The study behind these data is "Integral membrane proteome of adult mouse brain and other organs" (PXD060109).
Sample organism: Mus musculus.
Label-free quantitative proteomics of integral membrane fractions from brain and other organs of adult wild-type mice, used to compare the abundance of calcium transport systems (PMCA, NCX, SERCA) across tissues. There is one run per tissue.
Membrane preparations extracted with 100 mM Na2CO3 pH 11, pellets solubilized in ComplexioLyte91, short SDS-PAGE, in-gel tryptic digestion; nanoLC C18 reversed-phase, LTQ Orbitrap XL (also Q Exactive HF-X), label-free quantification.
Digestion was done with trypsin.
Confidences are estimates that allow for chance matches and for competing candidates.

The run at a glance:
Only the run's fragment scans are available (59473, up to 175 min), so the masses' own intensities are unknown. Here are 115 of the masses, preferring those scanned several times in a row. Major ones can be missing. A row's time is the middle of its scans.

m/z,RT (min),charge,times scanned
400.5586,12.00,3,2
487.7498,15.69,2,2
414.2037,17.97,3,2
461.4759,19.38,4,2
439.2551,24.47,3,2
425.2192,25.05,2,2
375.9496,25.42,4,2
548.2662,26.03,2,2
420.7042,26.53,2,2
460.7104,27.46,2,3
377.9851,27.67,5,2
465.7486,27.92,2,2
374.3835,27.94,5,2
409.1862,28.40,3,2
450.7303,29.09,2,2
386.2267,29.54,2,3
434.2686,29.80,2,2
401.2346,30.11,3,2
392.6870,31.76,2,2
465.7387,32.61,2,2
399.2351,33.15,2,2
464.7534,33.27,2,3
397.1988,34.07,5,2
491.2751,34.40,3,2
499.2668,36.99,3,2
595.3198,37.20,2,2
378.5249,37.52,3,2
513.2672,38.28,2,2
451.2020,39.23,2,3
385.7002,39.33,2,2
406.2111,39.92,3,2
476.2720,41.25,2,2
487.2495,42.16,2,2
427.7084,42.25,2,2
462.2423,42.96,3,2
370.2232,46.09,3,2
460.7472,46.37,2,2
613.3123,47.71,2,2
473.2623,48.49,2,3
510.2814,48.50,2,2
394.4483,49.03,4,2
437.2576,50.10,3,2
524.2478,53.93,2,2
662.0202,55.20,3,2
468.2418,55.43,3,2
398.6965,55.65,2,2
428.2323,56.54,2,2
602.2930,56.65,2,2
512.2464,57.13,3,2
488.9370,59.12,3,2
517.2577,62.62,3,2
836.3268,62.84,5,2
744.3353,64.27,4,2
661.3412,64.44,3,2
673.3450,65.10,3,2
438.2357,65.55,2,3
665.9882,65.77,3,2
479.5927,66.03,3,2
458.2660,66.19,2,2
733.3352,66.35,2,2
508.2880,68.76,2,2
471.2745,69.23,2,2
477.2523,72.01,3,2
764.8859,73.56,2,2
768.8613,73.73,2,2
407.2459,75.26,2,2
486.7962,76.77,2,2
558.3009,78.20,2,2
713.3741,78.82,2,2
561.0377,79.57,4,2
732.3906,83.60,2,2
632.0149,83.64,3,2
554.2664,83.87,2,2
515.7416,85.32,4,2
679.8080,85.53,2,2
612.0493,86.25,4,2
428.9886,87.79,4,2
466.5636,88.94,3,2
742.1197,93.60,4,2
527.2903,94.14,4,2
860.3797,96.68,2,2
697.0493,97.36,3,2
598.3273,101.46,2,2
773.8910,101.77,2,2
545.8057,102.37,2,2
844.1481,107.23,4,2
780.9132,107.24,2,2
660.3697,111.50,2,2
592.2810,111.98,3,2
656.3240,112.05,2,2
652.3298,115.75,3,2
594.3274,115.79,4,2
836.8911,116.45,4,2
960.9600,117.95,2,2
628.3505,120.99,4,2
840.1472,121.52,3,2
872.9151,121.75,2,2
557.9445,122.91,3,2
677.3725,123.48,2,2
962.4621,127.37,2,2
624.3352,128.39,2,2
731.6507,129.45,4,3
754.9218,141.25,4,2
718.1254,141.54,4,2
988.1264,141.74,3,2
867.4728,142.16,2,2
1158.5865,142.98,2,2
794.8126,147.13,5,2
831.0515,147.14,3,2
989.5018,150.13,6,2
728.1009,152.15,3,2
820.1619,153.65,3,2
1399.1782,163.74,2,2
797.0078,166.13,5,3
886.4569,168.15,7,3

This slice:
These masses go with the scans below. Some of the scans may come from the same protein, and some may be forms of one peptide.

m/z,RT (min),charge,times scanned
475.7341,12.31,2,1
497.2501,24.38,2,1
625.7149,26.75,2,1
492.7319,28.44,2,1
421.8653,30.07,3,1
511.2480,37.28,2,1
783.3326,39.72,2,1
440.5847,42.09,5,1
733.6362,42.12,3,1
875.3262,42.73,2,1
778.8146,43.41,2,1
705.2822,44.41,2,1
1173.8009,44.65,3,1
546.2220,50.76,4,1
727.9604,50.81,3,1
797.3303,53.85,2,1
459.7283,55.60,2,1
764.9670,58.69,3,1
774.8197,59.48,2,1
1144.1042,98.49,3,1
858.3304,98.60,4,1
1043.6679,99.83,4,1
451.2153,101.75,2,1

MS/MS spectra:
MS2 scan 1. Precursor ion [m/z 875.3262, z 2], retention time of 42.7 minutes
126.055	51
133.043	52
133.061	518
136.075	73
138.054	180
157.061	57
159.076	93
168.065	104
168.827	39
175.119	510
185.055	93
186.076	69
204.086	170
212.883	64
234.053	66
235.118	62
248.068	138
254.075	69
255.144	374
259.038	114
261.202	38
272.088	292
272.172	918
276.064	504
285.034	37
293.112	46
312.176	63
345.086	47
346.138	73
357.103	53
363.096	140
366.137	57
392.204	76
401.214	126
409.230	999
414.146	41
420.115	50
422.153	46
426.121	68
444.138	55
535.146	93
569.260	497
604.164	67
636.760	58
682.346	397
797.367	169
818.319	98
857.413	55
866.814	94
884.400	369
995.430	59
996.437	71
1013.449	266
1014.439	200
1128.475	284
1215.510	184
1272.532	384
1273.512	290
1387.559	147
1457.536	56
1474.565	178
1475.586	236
Suggested sequence: DC(cam)SDGSDESDLC(cam)PHR
Probability: 99%
Matched peaks: 133.043 = C(cam) immonium, 175.119 = y1, 235.118 = internal-PH, 248.068 = a2, 276.064 = b2, 312.176 = y2, 345.086 = b3-H2O, 363.096 = b3, 392.204 = y3-NH3, 409.230 = y3, 420.115 = internal-C(cam)SDG, 535.146 = b5, 569.260 = y4, 604.164 = b6-H2O, 636.760 = y11++, 682.346 = y5, 797.367 = y6, 866.814 = precursor-NH3++, 884.400 = y7, 995.430 = y8-H2O, 996.437 = y8-NH3, 1013.449 = y8, 1128.475 = y9, 1215.510 = y10, 1272.532 = y11, 1387.559 = y12, 1457.536 = y13-NH3, 1474.565 = y13

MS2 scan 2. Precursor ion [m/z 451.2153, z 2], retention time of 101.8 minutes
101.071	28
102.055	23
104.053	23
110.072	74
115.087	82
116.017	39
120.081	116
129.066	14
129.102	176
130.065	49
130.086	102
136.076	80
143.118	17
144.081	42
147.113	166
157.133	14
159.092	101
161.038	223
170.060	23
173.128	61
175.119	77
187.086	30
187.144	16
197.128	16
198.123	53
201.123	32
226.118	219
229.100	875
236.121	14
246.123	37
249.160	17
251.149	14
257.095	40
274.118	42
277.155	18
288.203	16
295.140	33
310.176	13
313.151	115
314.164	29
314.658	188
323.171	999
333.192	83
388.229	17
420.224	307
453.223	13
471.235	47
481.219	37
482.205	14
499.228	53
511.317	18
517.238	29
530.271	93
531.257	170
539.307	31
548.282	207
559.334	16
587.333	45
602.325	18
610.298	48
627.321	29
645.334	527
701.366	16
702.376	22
Suggested sequence: C(pyrocam)IPQSWK
Probability: 75%
Matched peaks: 101.071 = Q immonium, 116.017 = a1, 129.102 = y1-H2O, 130.086 = y1-NH3, 147.113 = y1, 159.092 = W immonium, 198.123 = internal-PQ-CO, 226.118 = internal-PQ, 229.100 = a2, 246.123 = internal-SW-CO, 257.095 = b2, 274.118 = internal-SW, 295.140 = internal-PQS-H2O, 313.151 = internal-PQS, 314.164 = y5-H2O++, 314.658 = y5-NH3++, 323.171 = y5++, 333.192 = y2, 420.224 = y3, 482.205 = b4, 499.228 = internal-PQSW, 530.271 = y4-H2O, 531.257 = y4-NH3, 548.282 = y4, 627.321 = y5-H2O, 645.334 = y5

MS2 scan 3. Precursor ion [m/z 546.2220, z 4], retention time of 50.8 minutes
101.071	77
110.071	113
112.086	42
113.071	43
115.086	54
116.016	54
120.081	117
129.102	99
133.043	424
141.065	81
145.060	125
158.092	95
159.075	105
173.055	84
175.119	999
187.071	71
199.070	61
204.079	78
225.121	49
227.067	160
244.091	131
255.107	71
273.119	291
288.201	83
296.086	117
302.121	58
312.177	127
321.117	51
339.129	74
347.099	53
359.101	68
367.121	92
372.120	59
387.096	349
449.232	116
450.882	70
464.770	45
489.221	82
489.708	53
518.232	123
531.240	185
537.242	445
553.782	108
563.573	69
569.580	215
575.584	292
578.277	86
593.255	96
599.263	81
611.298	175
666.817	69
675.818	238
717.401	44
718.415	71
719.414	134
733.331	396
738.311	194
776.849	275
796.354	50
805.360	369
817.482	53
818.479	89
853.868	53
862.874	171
Suggested sequence: (pyro)-QDC(cam)ADGSDEDRVLC(cam)EHHR
Probability: 99%
Matched peaks: 101.071 = Q immonium, 110.071 = H immonium, 112.086 = R-NH3 immonium, 133.043 = C(cam) immonium, 145.060 = internal-GS, 158.092 = y1-NH3, 159.075 = internal-AD-CO, 173.055 = internal-DG, 175.119 = y1, 187.071 = internal-AD, 199.070 = a2, 225.121 = y3++, 227.067 = b2, 244.091 = internal-ADG, 312.177 = y2, 347.099 = internal-DC(cam)A, 359.101 = a3, 387.096 = b3, 449.232 = y3, 450.882 = y10+++, 489.221 = y11+++, 489.708 = y16++++, 518.232 = y12+++, 537.242 = y13+++, 553.782 = y8++, 575.584 = y14+++, 578.277 = y4, 599.263 = y15+++, 611.298 = y9++, 666.817 = y10-H2O++, 675.818 = y10++, 733.331 = y11++, 738.311 = y5, 776.849 = y12++, 796.354 = y13-H2O++, 805.360 = y13++, 853.868 = y14-H2O++, 862.874 = y14++

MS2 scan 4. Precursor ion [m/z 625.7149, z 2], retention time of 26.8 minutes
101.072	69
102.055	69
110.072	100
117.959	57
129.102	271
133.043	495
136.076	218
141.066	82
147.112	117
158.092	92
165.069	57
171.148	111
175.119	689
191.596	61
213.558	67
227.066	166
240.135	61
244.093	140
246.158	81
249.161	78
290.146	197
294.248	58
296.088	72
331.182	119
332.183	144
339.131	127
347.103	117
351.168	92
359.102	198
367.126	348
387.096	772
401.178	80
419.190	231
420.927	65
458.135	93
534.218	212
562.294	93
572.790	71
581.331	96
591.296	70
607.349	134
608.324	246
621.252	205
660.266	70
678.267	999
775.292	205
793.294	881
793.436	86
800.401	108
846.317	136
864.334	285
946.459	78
Relative to scan 3, this peptide measures about 931.44 Da lighter. The peaks in common include scan 3's b2, b3 and y1.
Suggested sequence: (pyro)-QDC(cam)ADGSDEDR
Probability: 99%
Matched peaks: 101.072 = Q immonium, 102.055 = E immonium, 133.043 = C(cam) immonium, 158.092 = y1-NH3, 175.119 = y1, 227.066 = b2, 244.093 = internal-ADG, 290.146 = y2, 347.103 = internal-DC(cam)A, 359.102 = a3, 387.096 = b3, 401.178 = y3-H2O, 419.190 = y3, 458.135 = b4, 534.218 = y4, 621.252 = y5, 660.266 = y6-H2O, 678.267 = y6, 775.292 = y7-H2O, 793.294 = y7, 846.317 = y8-H2O, 864.334 = y8

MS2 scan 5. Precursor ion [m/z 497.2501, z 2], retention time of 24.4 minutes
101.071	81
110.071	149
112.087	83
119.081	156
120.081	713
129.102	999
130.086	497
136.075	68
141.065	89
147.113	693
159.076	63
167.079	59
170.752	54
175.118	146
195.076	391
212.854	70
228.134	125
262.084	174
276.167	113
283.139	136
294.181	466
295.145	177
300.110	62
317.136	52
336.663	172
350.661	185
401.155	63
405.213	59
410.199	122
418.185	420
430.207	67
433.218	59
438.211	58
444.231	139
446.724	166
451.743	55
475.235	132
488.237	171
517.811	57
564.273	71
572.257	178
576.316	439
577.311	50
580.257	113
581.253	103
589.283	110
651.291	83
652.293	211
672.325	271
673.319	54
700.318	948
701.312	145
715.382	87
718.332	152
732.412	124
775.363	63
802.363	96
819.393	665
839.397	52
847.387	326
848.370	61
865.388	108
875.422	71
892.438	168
Suggested sequence: TC(cam)RPGQFK
Probability: 99%
Matched peaks: 101.071 = Q immonium, 112.087 = R-NH3 immonium, 120.081 = F immonium, 129.102 = y1-H2O, 130.086 = y1-NH3, 147.113 = y1, 262.084 = b2, 276.167 = y2-H2O, 283.139 = internal-PGQ, 294.181 = y2, 317.136 = internal-C(cam)R, 350.661 = b6++, 401.155 = b3-NH3, 405.213 = y3-NH3, 418.185 = b3, 430.207 = internal-PGQF, 438.211 = y7-NH3++, 446.724 = y7++, 488.237 = precursor-H2O++, 572.257 = b5, 576.316 = y5, 672.325 = a6, 700.318 = b6, 715.382 = y6-NH3, 732.412 = y6, 819.393 = a7, 847.387 = b7, 875.422 = y7-NH3, 892.438 = y7

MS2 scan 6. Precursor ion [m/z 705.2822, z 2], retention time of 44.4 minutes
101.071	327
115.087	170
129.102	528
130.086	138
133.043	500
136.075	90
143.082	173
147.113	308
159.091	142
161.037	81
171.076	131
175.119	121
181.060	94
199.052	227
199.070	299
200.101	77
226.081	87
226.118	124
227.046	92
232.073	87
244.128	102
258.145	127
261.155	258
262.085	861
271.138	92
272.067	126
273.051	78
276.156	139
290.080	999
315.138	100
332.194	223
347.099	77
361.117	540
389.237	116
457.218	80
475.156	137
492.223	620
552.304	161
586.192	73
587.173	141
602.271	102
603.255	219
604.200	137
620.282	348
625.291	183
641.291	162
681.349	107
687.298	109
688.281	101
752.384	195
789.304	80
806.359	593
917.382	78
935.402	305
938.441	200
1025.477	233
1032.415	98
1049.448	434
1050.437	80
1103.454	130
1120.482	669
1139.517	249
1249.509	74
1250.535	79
Suggested sequence: C(cam)EANEWQC(cam)ANK
Probability: 99%
Matched peaks: 101.071 = Q immonium, 129.102 = y1-H2O, 130.086 = y1-NH3, 133.043 = a1, 147.113 = y1, 159.091 = W immonium, 232.073 = internal-C(cam)A, 244.128 = y2-NH3, 261.155 = y2, 262.085 = a2, 272.067 = b2-H2O, 290.080 = b2, 332.194 = y3, 361.117 = b3, 475.156 = b4, 492.223 = y4, 586.192 = b5-H2O, 587.173 = b5-NH3, 603.255 = y5-NH3, 604.200 = b5, 620.282 = y5, 806.359 = y6, 935.402 = y7, 1032.415 = y8-NH3, 1049.448 = y8, 1103.454 = y9-NH3, 1120.482 = y9

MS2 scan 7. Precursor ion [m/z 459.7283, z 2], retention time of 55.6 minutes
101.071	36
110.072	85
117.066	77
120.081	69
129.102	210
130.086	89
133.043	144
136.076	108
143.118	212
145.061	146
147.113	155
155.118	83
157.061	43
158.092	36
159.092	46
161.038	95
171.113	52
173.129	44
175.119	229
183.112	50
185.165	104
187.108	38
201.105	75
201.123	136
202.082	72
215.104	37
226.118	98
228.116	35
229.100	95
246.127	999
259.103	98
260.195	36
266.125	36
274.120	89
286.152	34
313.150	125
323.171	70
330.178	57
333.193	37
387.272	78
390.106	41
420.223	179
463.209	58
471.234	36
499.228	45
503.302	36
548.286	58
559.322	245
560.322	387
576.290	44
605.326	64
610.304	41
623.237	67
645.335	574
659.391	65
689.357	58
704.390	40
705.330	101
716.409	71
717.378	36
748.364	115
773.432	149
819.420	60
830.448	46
Suggested sequence: C(cam)IPQSWK
Probability: 99%
Matched peaks: 101.071 = Q immonium, 129.102 = y1-H2O, 130.086 = y1-NH3, 133.043 = a1, 147.113 = y1, 159.092 = W immonium, 246.127 = a2, 274.120 = b2, 313.150 = internal-PQS, 323.171 = y5++, 333.193 = y2, 420.223 = y3, 499.228 = b4, 548.286 = y4, 645.335 = y5
Likely co-fragmented peptide: SGGGVGDVLR, 2+, precursor 458.75. Ions: 145.061 = b2, 175.119 = y1, 202.082 = b3, 259.103 = b4, 387.272 = y3, 559.322 = y5

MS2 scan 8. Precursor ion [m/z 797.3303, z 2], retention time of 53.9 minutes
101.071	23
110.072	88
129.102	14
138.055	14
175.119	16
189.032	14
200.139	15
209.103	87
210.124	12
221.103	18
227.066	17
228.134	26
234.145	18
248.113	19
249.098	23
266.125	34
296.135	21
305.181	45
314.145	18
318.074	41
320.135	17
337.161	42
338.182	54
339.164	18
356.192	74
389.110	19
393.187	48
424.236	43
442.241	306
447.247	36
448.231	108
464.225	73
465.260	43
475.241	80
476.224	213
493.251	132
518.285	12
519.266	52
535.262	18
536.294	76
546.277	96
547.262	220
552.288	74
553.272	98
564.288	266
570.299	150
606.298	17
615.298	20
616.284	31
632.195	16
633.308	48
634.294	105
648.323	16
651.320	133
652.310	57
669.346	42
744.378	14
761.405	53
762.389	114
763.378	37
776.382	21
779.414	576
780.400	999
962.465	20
Suggested sequence: (fo)-C(cam)EANEWQC(cam)ANKR
Probability: 40%
Matched peaks: 101.071 = Q immonium, 175.119 = y1, 189.032 = b1, 318.074 = b2, 389.110 = b3, 632.195 = b5, 648.323 = y5, 776.382 = y6, 962.465 = y7

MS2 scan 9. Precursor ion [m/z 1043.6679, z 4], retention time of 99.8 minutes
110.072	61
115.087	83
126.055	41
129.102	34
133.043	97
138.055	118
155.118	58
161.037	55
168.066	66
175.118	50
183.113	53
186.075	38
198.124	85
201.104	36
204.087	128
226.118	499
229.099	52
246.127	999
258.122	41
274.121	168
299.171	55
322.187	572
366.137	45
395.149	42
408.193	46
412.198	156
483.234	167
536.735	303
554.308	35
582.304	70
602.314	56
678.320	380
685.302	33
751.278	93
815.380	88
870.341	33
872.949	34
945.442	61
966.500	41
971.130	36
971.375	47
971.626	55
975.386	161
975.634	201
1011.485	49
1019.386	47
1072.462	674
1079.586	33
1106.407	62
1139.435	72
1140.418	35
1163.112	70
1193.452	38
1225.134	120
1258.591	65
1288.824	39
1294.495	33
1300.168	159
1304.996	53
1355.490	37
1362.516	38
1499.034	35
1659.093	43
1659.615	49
Suggested sequence: C(cam)IPQWAVC(cam)NGFDDC(cam)RDNSDEQGC(cam)ESVPC(cam)HPSGDFR
Probability: 90%
Matched peaks: 110.072 = H immonium, 133.043 = a1, 175.118 = y1, 198.124 = internal-PQ-CO, 226.118 = internal-PQ, 246.127 = a2, 258.122 = internal-WA, 274.121 = b2, 322.187 = y2, 395.149 = internal-PC(cam)H, 408.193 = y7++, 412.198 = internal-PQW, 483.234 = internal-PQWA, 536.735 = y9++, 582.304 = internal-PQWAV, 678.320 = y6, 685.302 = b5, 815.380 = y7, 870.341 = y22+++, 975.386 = y8, 1072.462 = y9, 1106.407 = y28+++, 1139.435 = y29+++, 1163.112 = y30+++, 1225.134 = y31+++, 1300.168 = y33+++, 1304.996 = y22++, 1362.516 = y23++, 1659.093 = y28++

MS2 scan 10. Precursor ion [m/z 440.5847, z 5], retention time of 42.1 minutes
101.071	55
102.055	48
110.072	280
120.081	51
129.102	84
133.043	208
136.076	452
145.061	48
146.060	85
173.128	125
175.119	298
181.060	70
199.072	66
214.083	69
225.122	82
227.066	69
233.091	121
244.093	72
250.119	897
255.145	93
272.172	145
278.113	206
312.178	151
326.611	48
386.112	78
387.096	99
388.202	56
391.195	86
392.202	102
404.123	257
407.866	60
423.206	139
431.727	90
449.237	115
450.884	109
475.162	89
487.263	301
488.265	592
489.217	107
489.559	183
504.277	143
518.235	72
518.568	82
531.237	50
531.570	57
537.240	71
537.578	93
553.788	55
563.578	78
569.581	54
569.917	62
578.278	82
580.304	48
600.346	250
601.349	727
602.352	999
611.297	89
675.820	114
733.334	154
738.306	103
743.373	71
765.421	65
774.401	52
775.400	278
Relative to scan 3, the neutral mass is about 17.03 Da heavier. Recurring here: that scan's y8++, y9++, y10++, y10+++, y11++, y11+++, y12+++ and y13+++. Moved by the same mass: scan 3's b2 to 244.093, b3 to 404.123.
Suggested sequence: QDC(cam)ADGSDEDRVLC(cam)EHHR
Probability: 99%
Matched peaks: 101.071 = a1, 102.055 = E immonium, 110.072 = H immonium, 133.043 = C(cam) immonium, 175.119 = y1, 225.122 = y3++, 227.066 = b2-NH3, 244.093 = b2, 312.178 = y2, 386.112 = b3-H2O, 387.096 = b3-NH3, 404.123 = b3, 407.866 = y9+++, 449.237 = y3, 450.884 = y10+++, 475.162 = b4, 489.217 = y11+++, 518.235 = y12+++, 518.568 = y12+++ 13C, 537.240 = y13+++, 537.578 = y13+++ 13C, 553.788 = y8++, 578.278 = y4, 611.297 = y9++, 675.820 = y10++, 733.334 = y11++, 738.306 = y5

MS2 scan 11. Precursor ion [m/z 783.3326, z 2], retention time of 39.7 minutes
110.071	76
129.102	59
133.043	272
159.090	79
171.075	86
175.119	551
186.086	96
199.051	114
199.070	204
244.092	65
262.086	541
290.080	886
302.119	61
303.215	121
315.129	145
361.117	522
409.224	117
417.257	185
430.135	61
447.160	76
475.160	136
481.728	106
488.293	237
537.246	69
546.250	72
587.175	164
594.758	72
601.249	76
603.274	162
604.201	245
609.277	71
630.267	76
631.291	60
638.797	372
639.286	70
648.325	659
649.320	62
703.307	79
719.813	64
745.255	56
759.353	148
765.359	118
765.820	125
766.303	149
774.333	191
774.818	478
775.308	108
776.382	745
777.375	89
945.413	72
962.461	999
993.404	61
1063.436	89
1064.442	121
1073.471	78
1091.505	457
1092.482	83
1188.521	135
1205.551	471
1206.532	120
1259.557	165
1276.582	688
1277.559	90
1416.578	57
Compared with scan 6, this peptide measures about 156.10 Da heavier. Recurring here: scan 6's b2, b3, b4 and b5. Shifted by that mass: that scan's y1 to 303.215 (y2 here), y2 to 417.257 (y3 here), y3 to 488.293 (y4 here), y4 to 648.325 (y5 here), y5 to 776.382 (y6 here).
Suggested sequence: C(cam)EANEWQC(cam)ANKR
Probability: 99%
Matched peaks: 133.043 = a1, 159.090 = W immonium, 175.119 = y1, 186.086 = internal-AN, 244.092 = internal-NE, 262.086 = a2, 290.080 = b2, 303.215 = y2, 315.129 = internal-EAN, 361.117 = b3, 417.257 = y3, 475.160 = b4, 488.293 = y4, 537.246 = y8-H2O++, 546.250 = y8++, 587.175 = b5-NH3, 594.758 = y9-NH3++, 603.274 = y9++, 604.201 = b5, 638.797 = y10++, 648.325 = y5, 759.353 = y6-NH3, 774.333 = precursor-H2O++, 774.818 = precursor-NH3++, 776.382 = y6, 962.461 = y7, 1091.505 = y8, 1188.521 = y9-NH3, 1205.551 = y9, 1259.557 = y10-NH3, 1276.582 = y10

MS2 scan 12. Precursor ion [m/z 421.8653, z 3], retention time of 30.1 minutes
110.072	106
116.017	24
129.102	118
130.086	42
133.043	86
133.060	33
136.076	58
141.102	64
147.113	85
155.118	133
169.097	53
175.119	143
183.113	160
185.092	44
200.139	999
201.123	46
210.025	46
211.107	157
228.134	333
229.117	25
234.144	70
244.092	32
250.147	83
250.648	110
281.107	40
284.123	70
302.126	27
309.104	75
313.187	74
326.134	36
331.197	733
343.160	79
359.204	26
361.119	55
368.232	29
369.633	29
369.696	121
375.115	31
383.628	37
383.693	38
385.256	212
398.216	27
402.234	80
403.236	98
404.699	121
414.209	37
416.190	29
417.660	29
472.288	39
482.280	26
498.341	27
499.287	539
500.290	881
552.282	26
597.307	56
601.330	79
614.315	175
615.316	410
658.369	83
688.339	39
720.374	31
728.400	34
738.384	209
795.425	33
Suggested sequence: C(cam)GNHHC(cam)IPLR
Probability: 90%
Matched peaks: 110.072 = H immonium, 133.043 = a1, 175.119 = y1, 368.232 = y3-NH3, 375.115 = b6-NH3++, 383.628 = b6++, 385.256 = y3, 398.216 = y6++, 416.190 = precursor-NH3+++, 498.341 = y4, 552.282 = y9++, 658.369 = y5, 795.425 = y6
Likely co-fragmented peptide: NLDPAPSK, 2+, precursor 421.22. Ions: 147.113 = y1, 228.134 = b2, 234.144 = y2, 331.197 = y3, 343.160 = b3, 402.234 = y4, 499.287 = y5, 614.315 = y6

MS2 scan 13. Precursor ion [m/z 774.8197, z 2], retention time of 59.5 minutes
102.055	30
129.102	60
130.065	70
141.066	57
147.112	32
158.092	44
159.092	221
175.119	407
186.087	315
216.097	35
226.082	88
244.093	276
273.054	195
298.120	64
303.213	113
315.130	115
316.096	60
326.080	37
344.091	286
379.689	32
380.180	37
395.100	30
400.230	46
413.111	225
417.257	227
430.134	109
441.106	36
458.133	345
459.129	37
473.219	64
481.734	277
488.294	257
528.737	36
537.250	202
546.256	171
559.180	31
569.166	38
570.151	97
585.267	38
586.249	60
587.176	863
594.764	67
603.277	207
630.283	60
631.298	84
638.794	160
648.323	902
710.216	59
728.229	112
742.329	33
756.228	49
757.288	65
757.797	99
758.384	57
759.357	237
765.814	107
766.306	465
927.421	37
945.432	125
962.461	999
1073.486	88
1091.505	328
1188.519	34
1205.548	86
Against scan 11, the neutral mass is about 17.03 Da lighter. Shared peaks include scan 11's y4, y5, y7, y8, y8++, y9, y9++ and y10++. Shifted by that mass: that scan's b2 to 273.054, b3 to 344.091, b4 to 458.133, b5 to 587.176.
Suggested sequence: C(pyrocam)EANEWQC(cam)ANKR
Probability: 75%
Matched peaks: 102.055 = E immonium, 158.092 = y1-NH3, 159.092 = W immonium, 175.119 = y1, 186.087 = internal-AN, 216.097 = internal-NE-CO, 226.082 = internal-NE-H2O, 244.093 = internal-NE, 273.054 = b2, 303.213 = y2, 315.130 = internal-EAN, 316.096 = a3, 326.080 = b3-H2O, 344.091 = b3, 380.180 = y6-NH3++, 400.230 = y3-NH3, 417.257 = y3, 441.106 = b4-NH3, 458.133 = b4, 473.219 = y7-NH3++, 481.734 = y7++, 488.294 = y4, 537.250 = y8-H2O++, 546.256 = y8++, 559.180 = a5, 569.166 = b5-H2O, 570.151 = b5-NH3, 587.176 = b5, 594.764 = y9-NH3++, 603.277 = y9++, 630.283 = y10-NH3++, 631.298 = y5-NH3, 638.794 = y10++, 648.323 = y5, 756.228 = b6-NH3, 759.357 = y6-NH3, 765.814 = precursor-H2O++, 766.306 = precursor-NH3++, 945.432 = y7-NH3, 962.461 = y7, 1073.486 = y8-H2O, 1091.505 = y8, 1188.519 = y9-NH3, 1205.548 = y9

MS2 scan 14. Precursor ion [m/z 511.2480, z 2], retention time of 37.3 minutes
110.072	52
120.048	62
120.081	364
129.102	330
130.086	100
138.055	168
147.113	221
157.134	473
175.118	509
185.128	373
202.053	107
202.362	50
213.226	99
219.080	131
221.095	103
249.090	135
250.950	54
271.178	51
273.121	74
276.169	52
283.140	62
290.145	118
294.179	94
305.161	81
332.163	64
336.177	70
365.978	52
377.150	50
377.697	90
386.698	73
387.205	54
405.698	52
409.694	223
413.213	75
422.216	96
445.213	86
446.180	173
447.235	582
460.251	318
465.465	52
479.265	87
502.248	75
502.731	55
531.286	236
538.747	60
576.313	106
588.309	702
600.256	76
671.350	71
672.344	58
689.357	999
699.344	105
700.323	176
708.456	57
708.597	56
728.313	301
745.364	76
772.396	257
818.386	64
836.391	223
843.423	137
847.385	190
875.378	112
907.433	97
Relative to scan 5, this peptide measures about 28.00 Da heavier. The peaks in common include scan 5's y1, y2 and y5. Shifted by that mass: scan 5's b3 to 446.180, b5 to 600.256, b6 to 728.313, b7 to 875.378.
Suggested sequence: (fo)-TC(cam)RPGQFK
Probability: 80%
Matched peaks: 120.081 = F immonium, 129.102 = y1-H2O, 130.086 = y1-NH3, 147.113 = y1, 276.169 = y2-H2O, 294.179 = y2, 446.180 = b3, 479.265 = y4, 502.731 = precursor-NH3++, 576.313 = y5, 600.256 = b5, 700.323 = a6, 728.313 = b6, 847.385 = a7, 875.378 = b7

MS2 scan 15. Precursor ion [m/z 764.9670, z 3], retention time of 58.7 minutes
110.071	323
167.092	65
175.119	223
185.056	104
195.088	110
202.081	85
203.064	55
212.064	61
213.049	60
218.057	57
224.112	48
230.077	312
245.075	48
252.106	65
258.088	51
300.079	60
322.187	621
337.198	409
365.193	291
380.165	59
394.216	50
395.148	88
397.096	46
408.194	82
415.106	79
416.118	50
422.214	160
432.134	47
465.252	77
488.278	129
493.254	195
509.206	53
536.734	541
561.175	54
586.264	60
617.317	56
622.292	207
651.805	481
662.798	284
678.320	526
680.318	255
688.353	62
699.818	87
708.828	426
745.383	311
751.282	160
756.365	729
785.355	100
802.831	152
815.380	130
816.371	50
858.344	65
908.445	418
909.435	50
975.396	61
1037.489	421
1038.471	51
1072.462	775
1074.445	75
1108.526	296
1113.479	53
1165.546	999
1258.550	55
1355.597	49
Compared with scan 9, the neutral mass is about 1878.76 Da lighter. The peaks in common include that scan's y1, y2, y6, y7, y7++, y8, y9 and y9++.
Suggested sequence: DNSDEQGC(cam)ESVPC(cam)HPSGDFR
Probability: 99%
Matched peaks: 110.071 = H immonium, 175.119 = y1, 202.081 = a2, 212.064 = b2-H2O, 213.049 = b2-NH3, 230.077 = b2, 300.079 = b3-NH3, 322.187 = y2, 395.148 = internal-PC(cam)H, 408.194 = y7++, 415.106 = b4-NH3, 432.134 = b4, 536.734 = y9++, 561.175 = b5, 586.264 = y10++, 678.320 = y6, 802.831 = y14++, 815.380 = y7, 858.344 = y15-NH3++, 975.396 = y8, 1072.462 = y9, 1258.550 = y11

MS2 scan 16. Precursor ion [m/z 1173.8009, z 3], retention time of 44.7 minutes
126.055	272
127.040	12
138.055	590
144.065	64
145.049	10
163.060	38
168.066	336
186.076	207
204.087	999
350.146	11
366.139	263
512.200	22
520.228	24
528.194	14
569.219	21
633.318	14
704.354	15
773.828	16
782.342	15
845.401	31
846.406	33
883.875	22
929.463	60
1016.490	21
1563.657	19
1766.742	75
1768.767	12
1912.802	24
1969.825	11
Suggested sequence: DGNC(cam)TSPQALC(cam)NAR with an N-glycan of about 1956 Da, composition not settled
Probability: 90%
Matched peaks: 138.055 = HexNAc fragment oxonium, 144.065 = HexNAc fragment oxonium, 168.066 = HexNAc-2H2O oxonium, 186.076 = HexNAc-H2O oxonium, 204.087 = HexNAc oxonium, 366.139 = HexHexNAc oxonium, 512.200 = HexHexNAcFuc oxonium, 520.228 = y4, 528.194 = Hex2HexNAc oxonium, 633.318 = y5, 704.354 = y6, 782.342 = Y0++, 883.875 = Y1++, 929.463 = y8, 1016.490 = y9, 1563.657 = Y0, 1766.742 = Y1, 1912.802 = Y1+Fuc, 1969.825 = Y2

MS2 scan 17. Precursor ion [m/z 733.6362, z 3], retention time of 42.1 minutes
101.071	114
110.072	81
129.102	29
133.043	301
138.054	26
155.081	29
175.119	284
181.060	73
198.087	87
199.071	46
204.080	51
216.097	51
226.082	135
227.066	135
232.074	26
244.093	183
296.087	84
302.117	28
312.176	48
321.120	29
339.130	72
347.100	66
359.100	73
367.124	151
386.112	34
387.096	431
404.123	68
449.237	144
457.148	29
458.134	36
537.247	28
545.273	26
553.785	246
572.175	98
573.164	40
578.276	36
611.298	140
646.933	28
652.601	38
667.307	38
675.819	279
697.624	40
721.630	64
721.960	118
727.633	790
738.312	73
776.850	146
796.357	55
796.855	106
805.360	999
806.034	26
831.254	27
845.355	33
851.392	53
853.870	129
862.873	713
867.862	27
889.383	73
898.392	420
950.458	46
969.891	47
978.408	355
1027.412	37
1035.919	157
Same neutral mass as scan 10, in a different charge state and at about the same time. Recurring here: that scan's y1, y2, y3, y4, y5, y8++, y9++ and y10++.
Suggested sequence: QDC(cam)ADGSDEDRVLC(cam)EHHR
Probability: 99%
Matched peaks: 101.071 = a1, 110.072 = H immonium, 133.043 = C(cam) immonium, 175.119 = y1, 204.080 = internal-C(cam)A-CO, 216.097 = a2, 226.082 = b2-H2O, 227.066 = b2-NH3, 232.074 = internal-C(cam)A, 244.093 = b2, 312.176 = y2, 347.100 = internal-DC(cam)A, 386.112 = b3-H2O, 387.096 = b3-NH3, 404.123 = b3, 449.237 = y3, 457.148 = b4-H2O, 458.134 = b4-NH3, 545.273 = y8-NH3++, 553.785 = y8++, 572.175 = b5-H2O, 573.164 = b5-NH3, 578.276 = y4, 611.298 = y9++, 667.307 = y10-NH3++, 675.819 = y10++, 727.633 = precursor-H2O+++, 738.312 = y5, 776.850 = y12++, 796.357 = y13-H2O++, 805.360 = y13++, 831.254 = b8-H2O, 851.392 = y6, 853.870 = y14-H2O++, 862.873 = y14++, 889.383 = y15-H2O++, 898.392 = y15++, 950.458 = y7, 969.891 = y16-NH3++, 978.408 = y16++, 1027.412 = y17-NH3++, 1035.919 = y17++

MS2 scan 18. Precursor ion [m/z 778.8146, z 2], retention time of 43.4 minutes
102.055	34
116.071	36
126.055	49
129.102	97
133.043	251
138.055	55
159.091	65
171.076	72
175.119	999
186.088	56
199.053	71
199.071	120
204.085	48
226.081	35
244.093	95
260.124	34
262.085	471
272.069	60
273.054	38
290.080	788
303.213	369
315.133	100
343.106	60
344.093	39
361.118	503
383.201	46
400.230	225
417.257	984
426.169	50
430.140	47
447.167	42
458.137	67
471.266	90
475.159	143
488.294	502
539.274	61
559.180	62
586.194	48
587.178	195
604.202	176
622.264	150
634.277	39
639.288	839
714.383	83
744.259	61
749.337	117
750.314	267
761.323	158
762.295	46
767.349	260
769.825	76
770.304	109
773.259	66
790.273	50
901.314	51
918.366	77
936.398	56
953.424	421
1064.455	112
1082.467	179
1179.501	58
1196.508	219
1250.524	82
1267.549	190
Compared with scan 11, this peptide measures about 9.04 Da lighter. Recurring here: that scan's b2, b3, b4, b5, y1, y2, y3 and y4. Shifted by that mass: that scan's y5 to 639.288, y6 to 767.349, y7 to 953.424, y8 to 1082.467, y9 to 1196.508.
Suggested sequence: C(cam)EANEWQC(triox)ANKR
Probability: 90%
Matched peaks: 102.055 = E immonium, 133.043 = a1, 159.091 = W immonium, 175.119 = y1, 186.088 = internal-AN, 226.081 = internal-NE-H2O, 244.093 = internal-NE, 262.085 = a2, 272.069 = b2-H2O, 290.080 = b2, 303.213 = y2, 343.106 = b3-H2O, 361.118 = b3, 400.230 = y3-NH3, 417.257 = y3, 447.167 = a4, 458.137 = b4-NH3, 471.266 = y4-NH3, 475.159 = b4, 488.294 = y4, 586.194 = b5-H2O, 587.178 = b5-NH3, 604.202 = b5, 622.264 = y5-NH3, 634.277 = y10++, 639.288 = y5, 750.314 = y6-NH3, 767.349 = y6, 770.304 = precursor-NH3++, 773.259 = b6-NH3, 901.314 = b7-NH3, 936.398 = y7-NH3, 953.424 = y7, 1064.455 = y8-H2O, 1082.467 = y8, 1196.508 = y9, 1250.524 = y10-NH3, 1267.549 = y10

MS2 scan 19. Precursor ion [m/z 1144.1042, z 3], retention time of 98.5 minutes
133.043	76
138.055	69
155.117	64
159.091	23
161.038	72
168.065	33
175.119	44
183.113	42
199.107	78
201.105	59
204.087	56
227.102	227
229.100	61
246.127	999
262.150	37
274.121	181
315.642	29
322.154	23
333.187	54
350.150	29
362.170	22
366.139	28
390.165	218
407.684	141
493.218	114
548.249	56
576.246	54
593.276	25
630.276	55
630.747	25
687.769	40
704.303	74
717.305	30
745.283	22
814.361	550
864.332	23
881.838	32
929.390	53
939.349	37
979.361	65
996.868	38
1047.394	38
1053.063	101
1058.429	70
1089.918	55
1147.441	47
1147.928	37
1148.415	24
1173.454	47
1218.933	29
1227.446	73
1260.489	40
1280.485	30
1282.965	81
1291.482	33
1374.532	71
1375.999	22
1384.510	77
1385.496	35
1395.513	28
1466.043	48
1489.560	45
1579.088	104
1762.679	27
Suggested sequence: C(cam)IPEYWQC(cam)DSVDDC(cam)LDNSDEDPSHC(cam)ASR
Probability: 99%
Matched peaks: 133.043 = a1, 159.091 = W immonium, 175.119 = y1, 199.107 = internal-PE-CO, 227.102 = internal-PE, 246.127 = a2, 262.150 = y2, 274.121 = b2, 315.642 = y5++, 333.187 = y3, 350.150 = y6-H2O++, 390.165 = internal-PEY, 407.684 = y7++, 493.218 = y4, 576.246 = internal-PEYW, 630.276 = y5, 630.747 = y11++, 687.769 = y12++, 704.303 = internal-PEYWQ, 717.305 = y6, 745.283 = y13++, 814.361 = y7, 864.332 = internal-PEYWQC(cam), 881.838 = y15++, 929.390 = y8, 939.349 = y16++, 996.868 = y17++, 1053.063 = y26+++, 1058.429 = y9, 1089.918 = y19++, 1173.454 = y10, 1218.933 = y21-NH3++, 1227.446 = y21++, 1260.489 = y11, 1282.965 = y22-NH3++, 1291.482 = y22++, 1374.532 = y12, 1375.999 = y23-NH3++, 1384.510 = y23++, 1466.043 = y24++, 1489.560 = y13, 1579.088 = y26++, 1762.679 = y15

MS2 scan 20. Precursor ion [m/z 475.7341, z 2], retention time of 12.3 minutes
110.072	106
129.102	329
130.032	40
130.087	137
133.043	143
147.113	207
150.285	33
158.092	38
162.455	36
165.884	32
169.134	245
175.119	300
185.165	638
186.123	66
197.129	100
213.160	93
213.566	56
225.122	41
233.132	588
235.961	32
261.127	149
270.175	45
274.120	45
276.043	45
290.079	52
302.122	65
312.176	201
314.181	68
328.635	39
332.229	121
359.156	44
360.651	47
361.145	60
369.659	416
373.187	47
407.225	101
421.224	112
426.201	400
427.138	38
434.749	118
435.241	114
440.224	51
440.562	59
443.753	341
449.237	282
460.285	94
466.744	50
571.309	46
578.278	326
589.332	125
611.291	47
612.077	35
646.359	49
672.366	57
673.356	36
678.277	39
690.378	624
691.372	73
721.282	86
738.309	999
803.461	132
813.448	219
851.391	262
Against scan 17, the neutral mass is about 1248.43 Da lighter. Recurring here: scan 17's y1, y2, y3, y4, y5 and y6.
Suggested sequence: VLC(cam)EHHR
Probability: 99%
Matched peaks: 110.072 = H immonium, 133.043 = C(cam) immonium, 158.092 = y1-NH3, 175.119 = y1, 185.165 = a2, 213.160 = b2, 274.120 = internal-LC(cam), 290.079 = internal-C(cam)E, 312.176 = y2, 360.651 = y5-H2O++, 361.145 = y5-NH3++, 369.659 = y5++, 373.187 = b3, 426.201 = y6++, 427.138 = internal-C(cam)EH, 449.237 = y3, 578.278 = y4, 721.282 = y5-NH3, 738.309 = y5, 851.391 = y6

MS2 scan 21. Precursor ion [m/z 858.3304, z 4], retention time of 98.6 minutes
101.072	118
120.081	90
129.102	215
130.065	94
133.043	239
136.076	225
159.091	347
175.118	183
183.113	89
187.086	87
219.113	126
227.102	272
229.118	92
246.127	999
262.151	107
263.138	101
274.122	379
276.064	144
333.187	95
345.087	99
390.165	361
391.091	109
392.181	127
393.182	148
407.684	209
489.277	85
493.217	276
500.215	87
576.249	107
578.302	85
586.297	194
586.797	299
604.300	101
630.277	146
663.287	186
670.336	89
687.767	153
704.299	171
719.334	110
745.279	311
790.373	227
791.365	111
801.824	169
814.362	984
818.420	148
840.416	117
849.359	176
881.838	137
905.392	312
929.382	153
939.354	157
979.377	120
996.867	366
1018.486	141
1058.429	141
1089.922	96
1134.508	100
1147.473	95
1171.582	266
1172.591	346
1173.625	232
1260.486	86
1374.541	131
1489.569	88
Same neutral mass as scan 19, in a different charge state and at about the same time. Shared peaks include scan 19's y12, y12++, y13, y13++, y15++, y16++, y17++ and y19++.
Suggested sequence: C(cam)IPEYWQC(cam)DSVDDC(cam)LDNSDEDPSHC(cam)ASR
Probability: 99%
Matched peaks: 101.072 = Q immonium, 133.043 = a1, 136.076 = Y immonium, 159.091 = W immonium, 175.118 = y1, 227.102 = internal-PE, 229.118 = internal-LD, 246.127 = a2, 262.151 = y2, 274.122 = b2, 276.064 = internal-C(cam)D, 333.187 = y3, 390.165 = internal-PEY, 391.091 = internal-DDC(cam), 407.684 = y7++, 493.217 = y4, 500.215 = b4, 630.277 = y5, 663.287 = b5, 687.767 = y12++, 704.299 = internal-PEYWQ, 745.279 = y13++, 801.824 = y14++, 814.362 = y7, 849.359 = b6, 881.838 = y15++, 929.382 = y8, 939.354 = y16++, 996.867 = y17++, 1058.429 = y9, 1089.922 = y19++, 1260.486 = y11, 1374.541 = y12, 1489.569 = y13
Likely co-fragmented peptide: MKVWTSGQVEEYDLDADDINSR, 3+, precursor 857.73. Ions: 489.277 = y4, 604.300 = y5, 719.334 = y6, 905.392 = y8

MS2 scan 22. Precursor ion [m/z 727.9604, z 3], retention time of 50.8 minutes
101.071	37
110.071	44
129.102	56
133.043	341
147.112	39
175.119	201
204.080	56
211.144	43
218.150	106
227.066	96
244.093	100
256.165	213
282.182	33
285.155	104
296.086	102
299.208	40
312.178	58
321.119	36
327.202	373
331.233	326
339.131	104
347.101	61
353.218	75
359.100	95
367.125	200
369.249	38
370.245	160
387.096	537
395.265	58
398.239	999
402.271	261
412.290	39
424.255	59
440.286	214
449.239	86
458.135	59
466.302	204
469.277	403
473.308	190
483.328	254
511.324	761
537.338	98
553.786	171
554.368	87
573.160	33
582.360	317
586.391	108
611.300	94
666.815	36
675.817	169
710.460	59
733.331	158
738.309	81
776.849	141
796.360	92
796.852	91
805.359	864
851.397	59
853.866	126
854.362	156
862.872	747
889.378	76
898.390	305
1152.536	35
The same neutral mass as scan 3, in a different charge state and at about the same time. Shared peaks include that scan's y5, y8++, y9++, y10++, y11++, y12++, y13++ and y14++.
Suggested sequence: (pyro)-QDC(cam)ADGSDEDRVLC(cam)EHHR
Probability: 99%
Matched peaks: 101.071 = Q immonium, 110.071 = H immonium, 133.043 = C(cam) immonium, 175.119 = y1, 227.066 = b2, 244.093 = internal-ADG, 312.178 = y2, 347.101 = internal-DC(cam)A, 359.100 = a3, 387.096 = b3, 449.239 = y3, 458.135 = b4, 553.786 = y8++, 573.160 = b5, 611.300 = y9++, 666.815 = y10-H2O++, 675.817 = y10++, 733.331 = y11++, 738.309 = y5, 776.849 = y12++, 796.360 = y13-H2O++, 796.852 = y13-NH3++, 805.359 = y13++, 851.397 = y6, 853.866 = y14-H2O++, 854.362 = y14-NH3++, 862.872 = y14++, 889.378 = y15-H2O++, 898.390 = y15++

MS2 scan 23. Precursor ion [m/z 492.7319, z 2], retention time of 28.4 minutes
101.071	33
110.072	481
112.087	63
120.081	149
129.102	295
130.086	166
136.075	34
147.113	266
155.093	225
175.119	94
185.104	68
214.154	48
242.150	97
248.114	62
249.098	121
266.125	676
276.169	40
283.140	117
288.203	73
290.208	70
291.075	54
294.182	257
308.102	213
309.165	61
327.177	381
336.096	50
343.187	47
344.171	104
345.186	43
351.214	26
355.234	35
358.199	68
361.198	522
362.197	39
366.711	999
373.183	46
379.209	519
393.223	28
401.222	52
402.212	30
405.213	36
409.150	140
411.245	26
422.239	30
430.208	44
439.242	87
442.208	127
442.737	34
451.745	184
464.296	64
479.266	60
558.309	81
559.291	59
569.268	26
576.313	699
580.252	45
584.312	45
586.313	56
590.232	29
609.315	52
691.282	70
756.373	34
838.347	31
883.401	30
Relative to scan 5, the neutral mass is about 9.04 Da lighter. Recurring here: that scan's y1, y2 and y5. Moved by the same mass, divided by the ion's charge: that scan's b3 to 409.150, b6 to 691.282, b7 to 838.347, y7 to 883.401, y7++ to 442.208.
Suggested sequence: TC(triox)RPGQFK
Probability: 90%
Matched peaks: 101.071 = Q immonium, 112.087 = R-NH3 immonium, 120.081 = F immonium, 129.102 = y1-H2O, 130.086 = y1-NH3, 147.113 = y1, 276.169 = y2-H2O, 283.140 = internal-PGQ, 294.182 = y2, 358.199 = y6-NH3++, 366.711 = y6++, 405.213 = y3-NH3, 409.150 = b3, 422.239 = y3, 430.208 = internal-PGQF, 439.242 = internal-RPGQ, 442.208 = y7++, 479.266 = y4, 559.291 = y5-NH3, 576.313 = y5, 691.282 = b6, 838.347 = b7, 883.401 = y7

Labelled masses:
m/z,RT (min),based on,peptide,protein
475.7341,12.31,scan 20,VLC(cam)EHHR,Lrp2
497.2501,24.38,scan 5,TC(cam)RPGQFK,Lrp2
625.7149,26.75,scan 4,(pyro)-QDC(cam)ADGSDEDR,Lrp2
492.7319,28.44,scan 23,TC(triox)RPGQFK,Lrp2
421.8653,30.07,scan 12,C(cam)GNHHC(cam)IPLR,Lrp2
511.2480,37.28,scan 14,(fo)-TC(cam)RPGQFK (uncertain),"Lrp2, if the peptide is right"
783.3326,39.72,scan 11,C(cam)EANEWQC(cam)ANKR,Lrp2
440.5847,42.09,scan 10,QDC(cam)ADGSDEDRVLC(cam)EHHR,Lrp2
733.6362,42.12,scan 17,QDC(cam)ADGSDEDRVLC(cam)EHHR,Lrp2
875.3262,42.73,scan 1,DC(cam)SDGSDESDLC(cam)PHR,Lrp2
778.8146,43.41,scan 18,C(cam)EANEWQC(triox)ANKR,Lrp2
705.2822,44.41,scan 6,C(cam)EANEWQC(cam)ANK,Lrp2
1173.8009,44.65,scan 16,"DGNC(cam)TSPQALC(cam)NAR with an N-glycan of about 1956 Da, composition not settled",Lrp2
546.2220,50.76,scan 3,(pyro)-QDC(cam)ADGSDEDRVLC(cam)EHHR,Lrp2
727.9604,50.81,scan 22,(pyro)-QDC(cam)ADGSDEDRVLC(cam)EHHR,Lrp2
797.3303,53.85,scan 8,(fo)-C(cam)EANEWQC(cam)ANKR (only a guess),"Lrp2, if the peptide is right"
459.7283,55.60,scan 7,C(cam)IPQSWK,Lrp2
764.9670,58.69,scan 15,DNSDEQGC(cam)ESVPC(cam)HPSGDFR,Lrp2
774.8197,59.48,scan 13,C(pyrocam)EANEWQC(cam)ANKR (uncertain),"Lrp2, if the peptide is right"
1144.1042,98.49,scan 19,C(cam)IPEYWQC(cam)DSVDDC(cam)LDNSDEDPSHC(cam)ASR,Lrp2
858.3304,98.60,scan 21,C(cam)IPEYWQC(cam)DSVDDC(cam)LDNSDEDPSHC(cam)ASR,Lrp2
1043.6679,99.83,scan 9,C(cam)IPQWAVC(cam)NGFDDC(cam)RDNSDEQGC(cam)ESVPC(cam)HPSGDFR,Lrp2
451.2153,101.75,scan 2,C(pyrocam)IPQSWK (uncertain),"Lrp2, if the peptide is right"

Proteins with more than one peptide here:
- Scans 1, 3, 4, 5, 6, 7, 9, 10, 11, 12, 15, 16, 17, 18, 19, 20, 21, 22 and 23: 13 peptides of Low-density lipoprotein receptor-related protein 2 (Lrp2, A2ARV4). These scans cover residues 3539-3553, 3564-3643, 3649-3655 and 3694-3738 of its 4660 residues. Scans 2, 8, 13 and 14 may belong here too.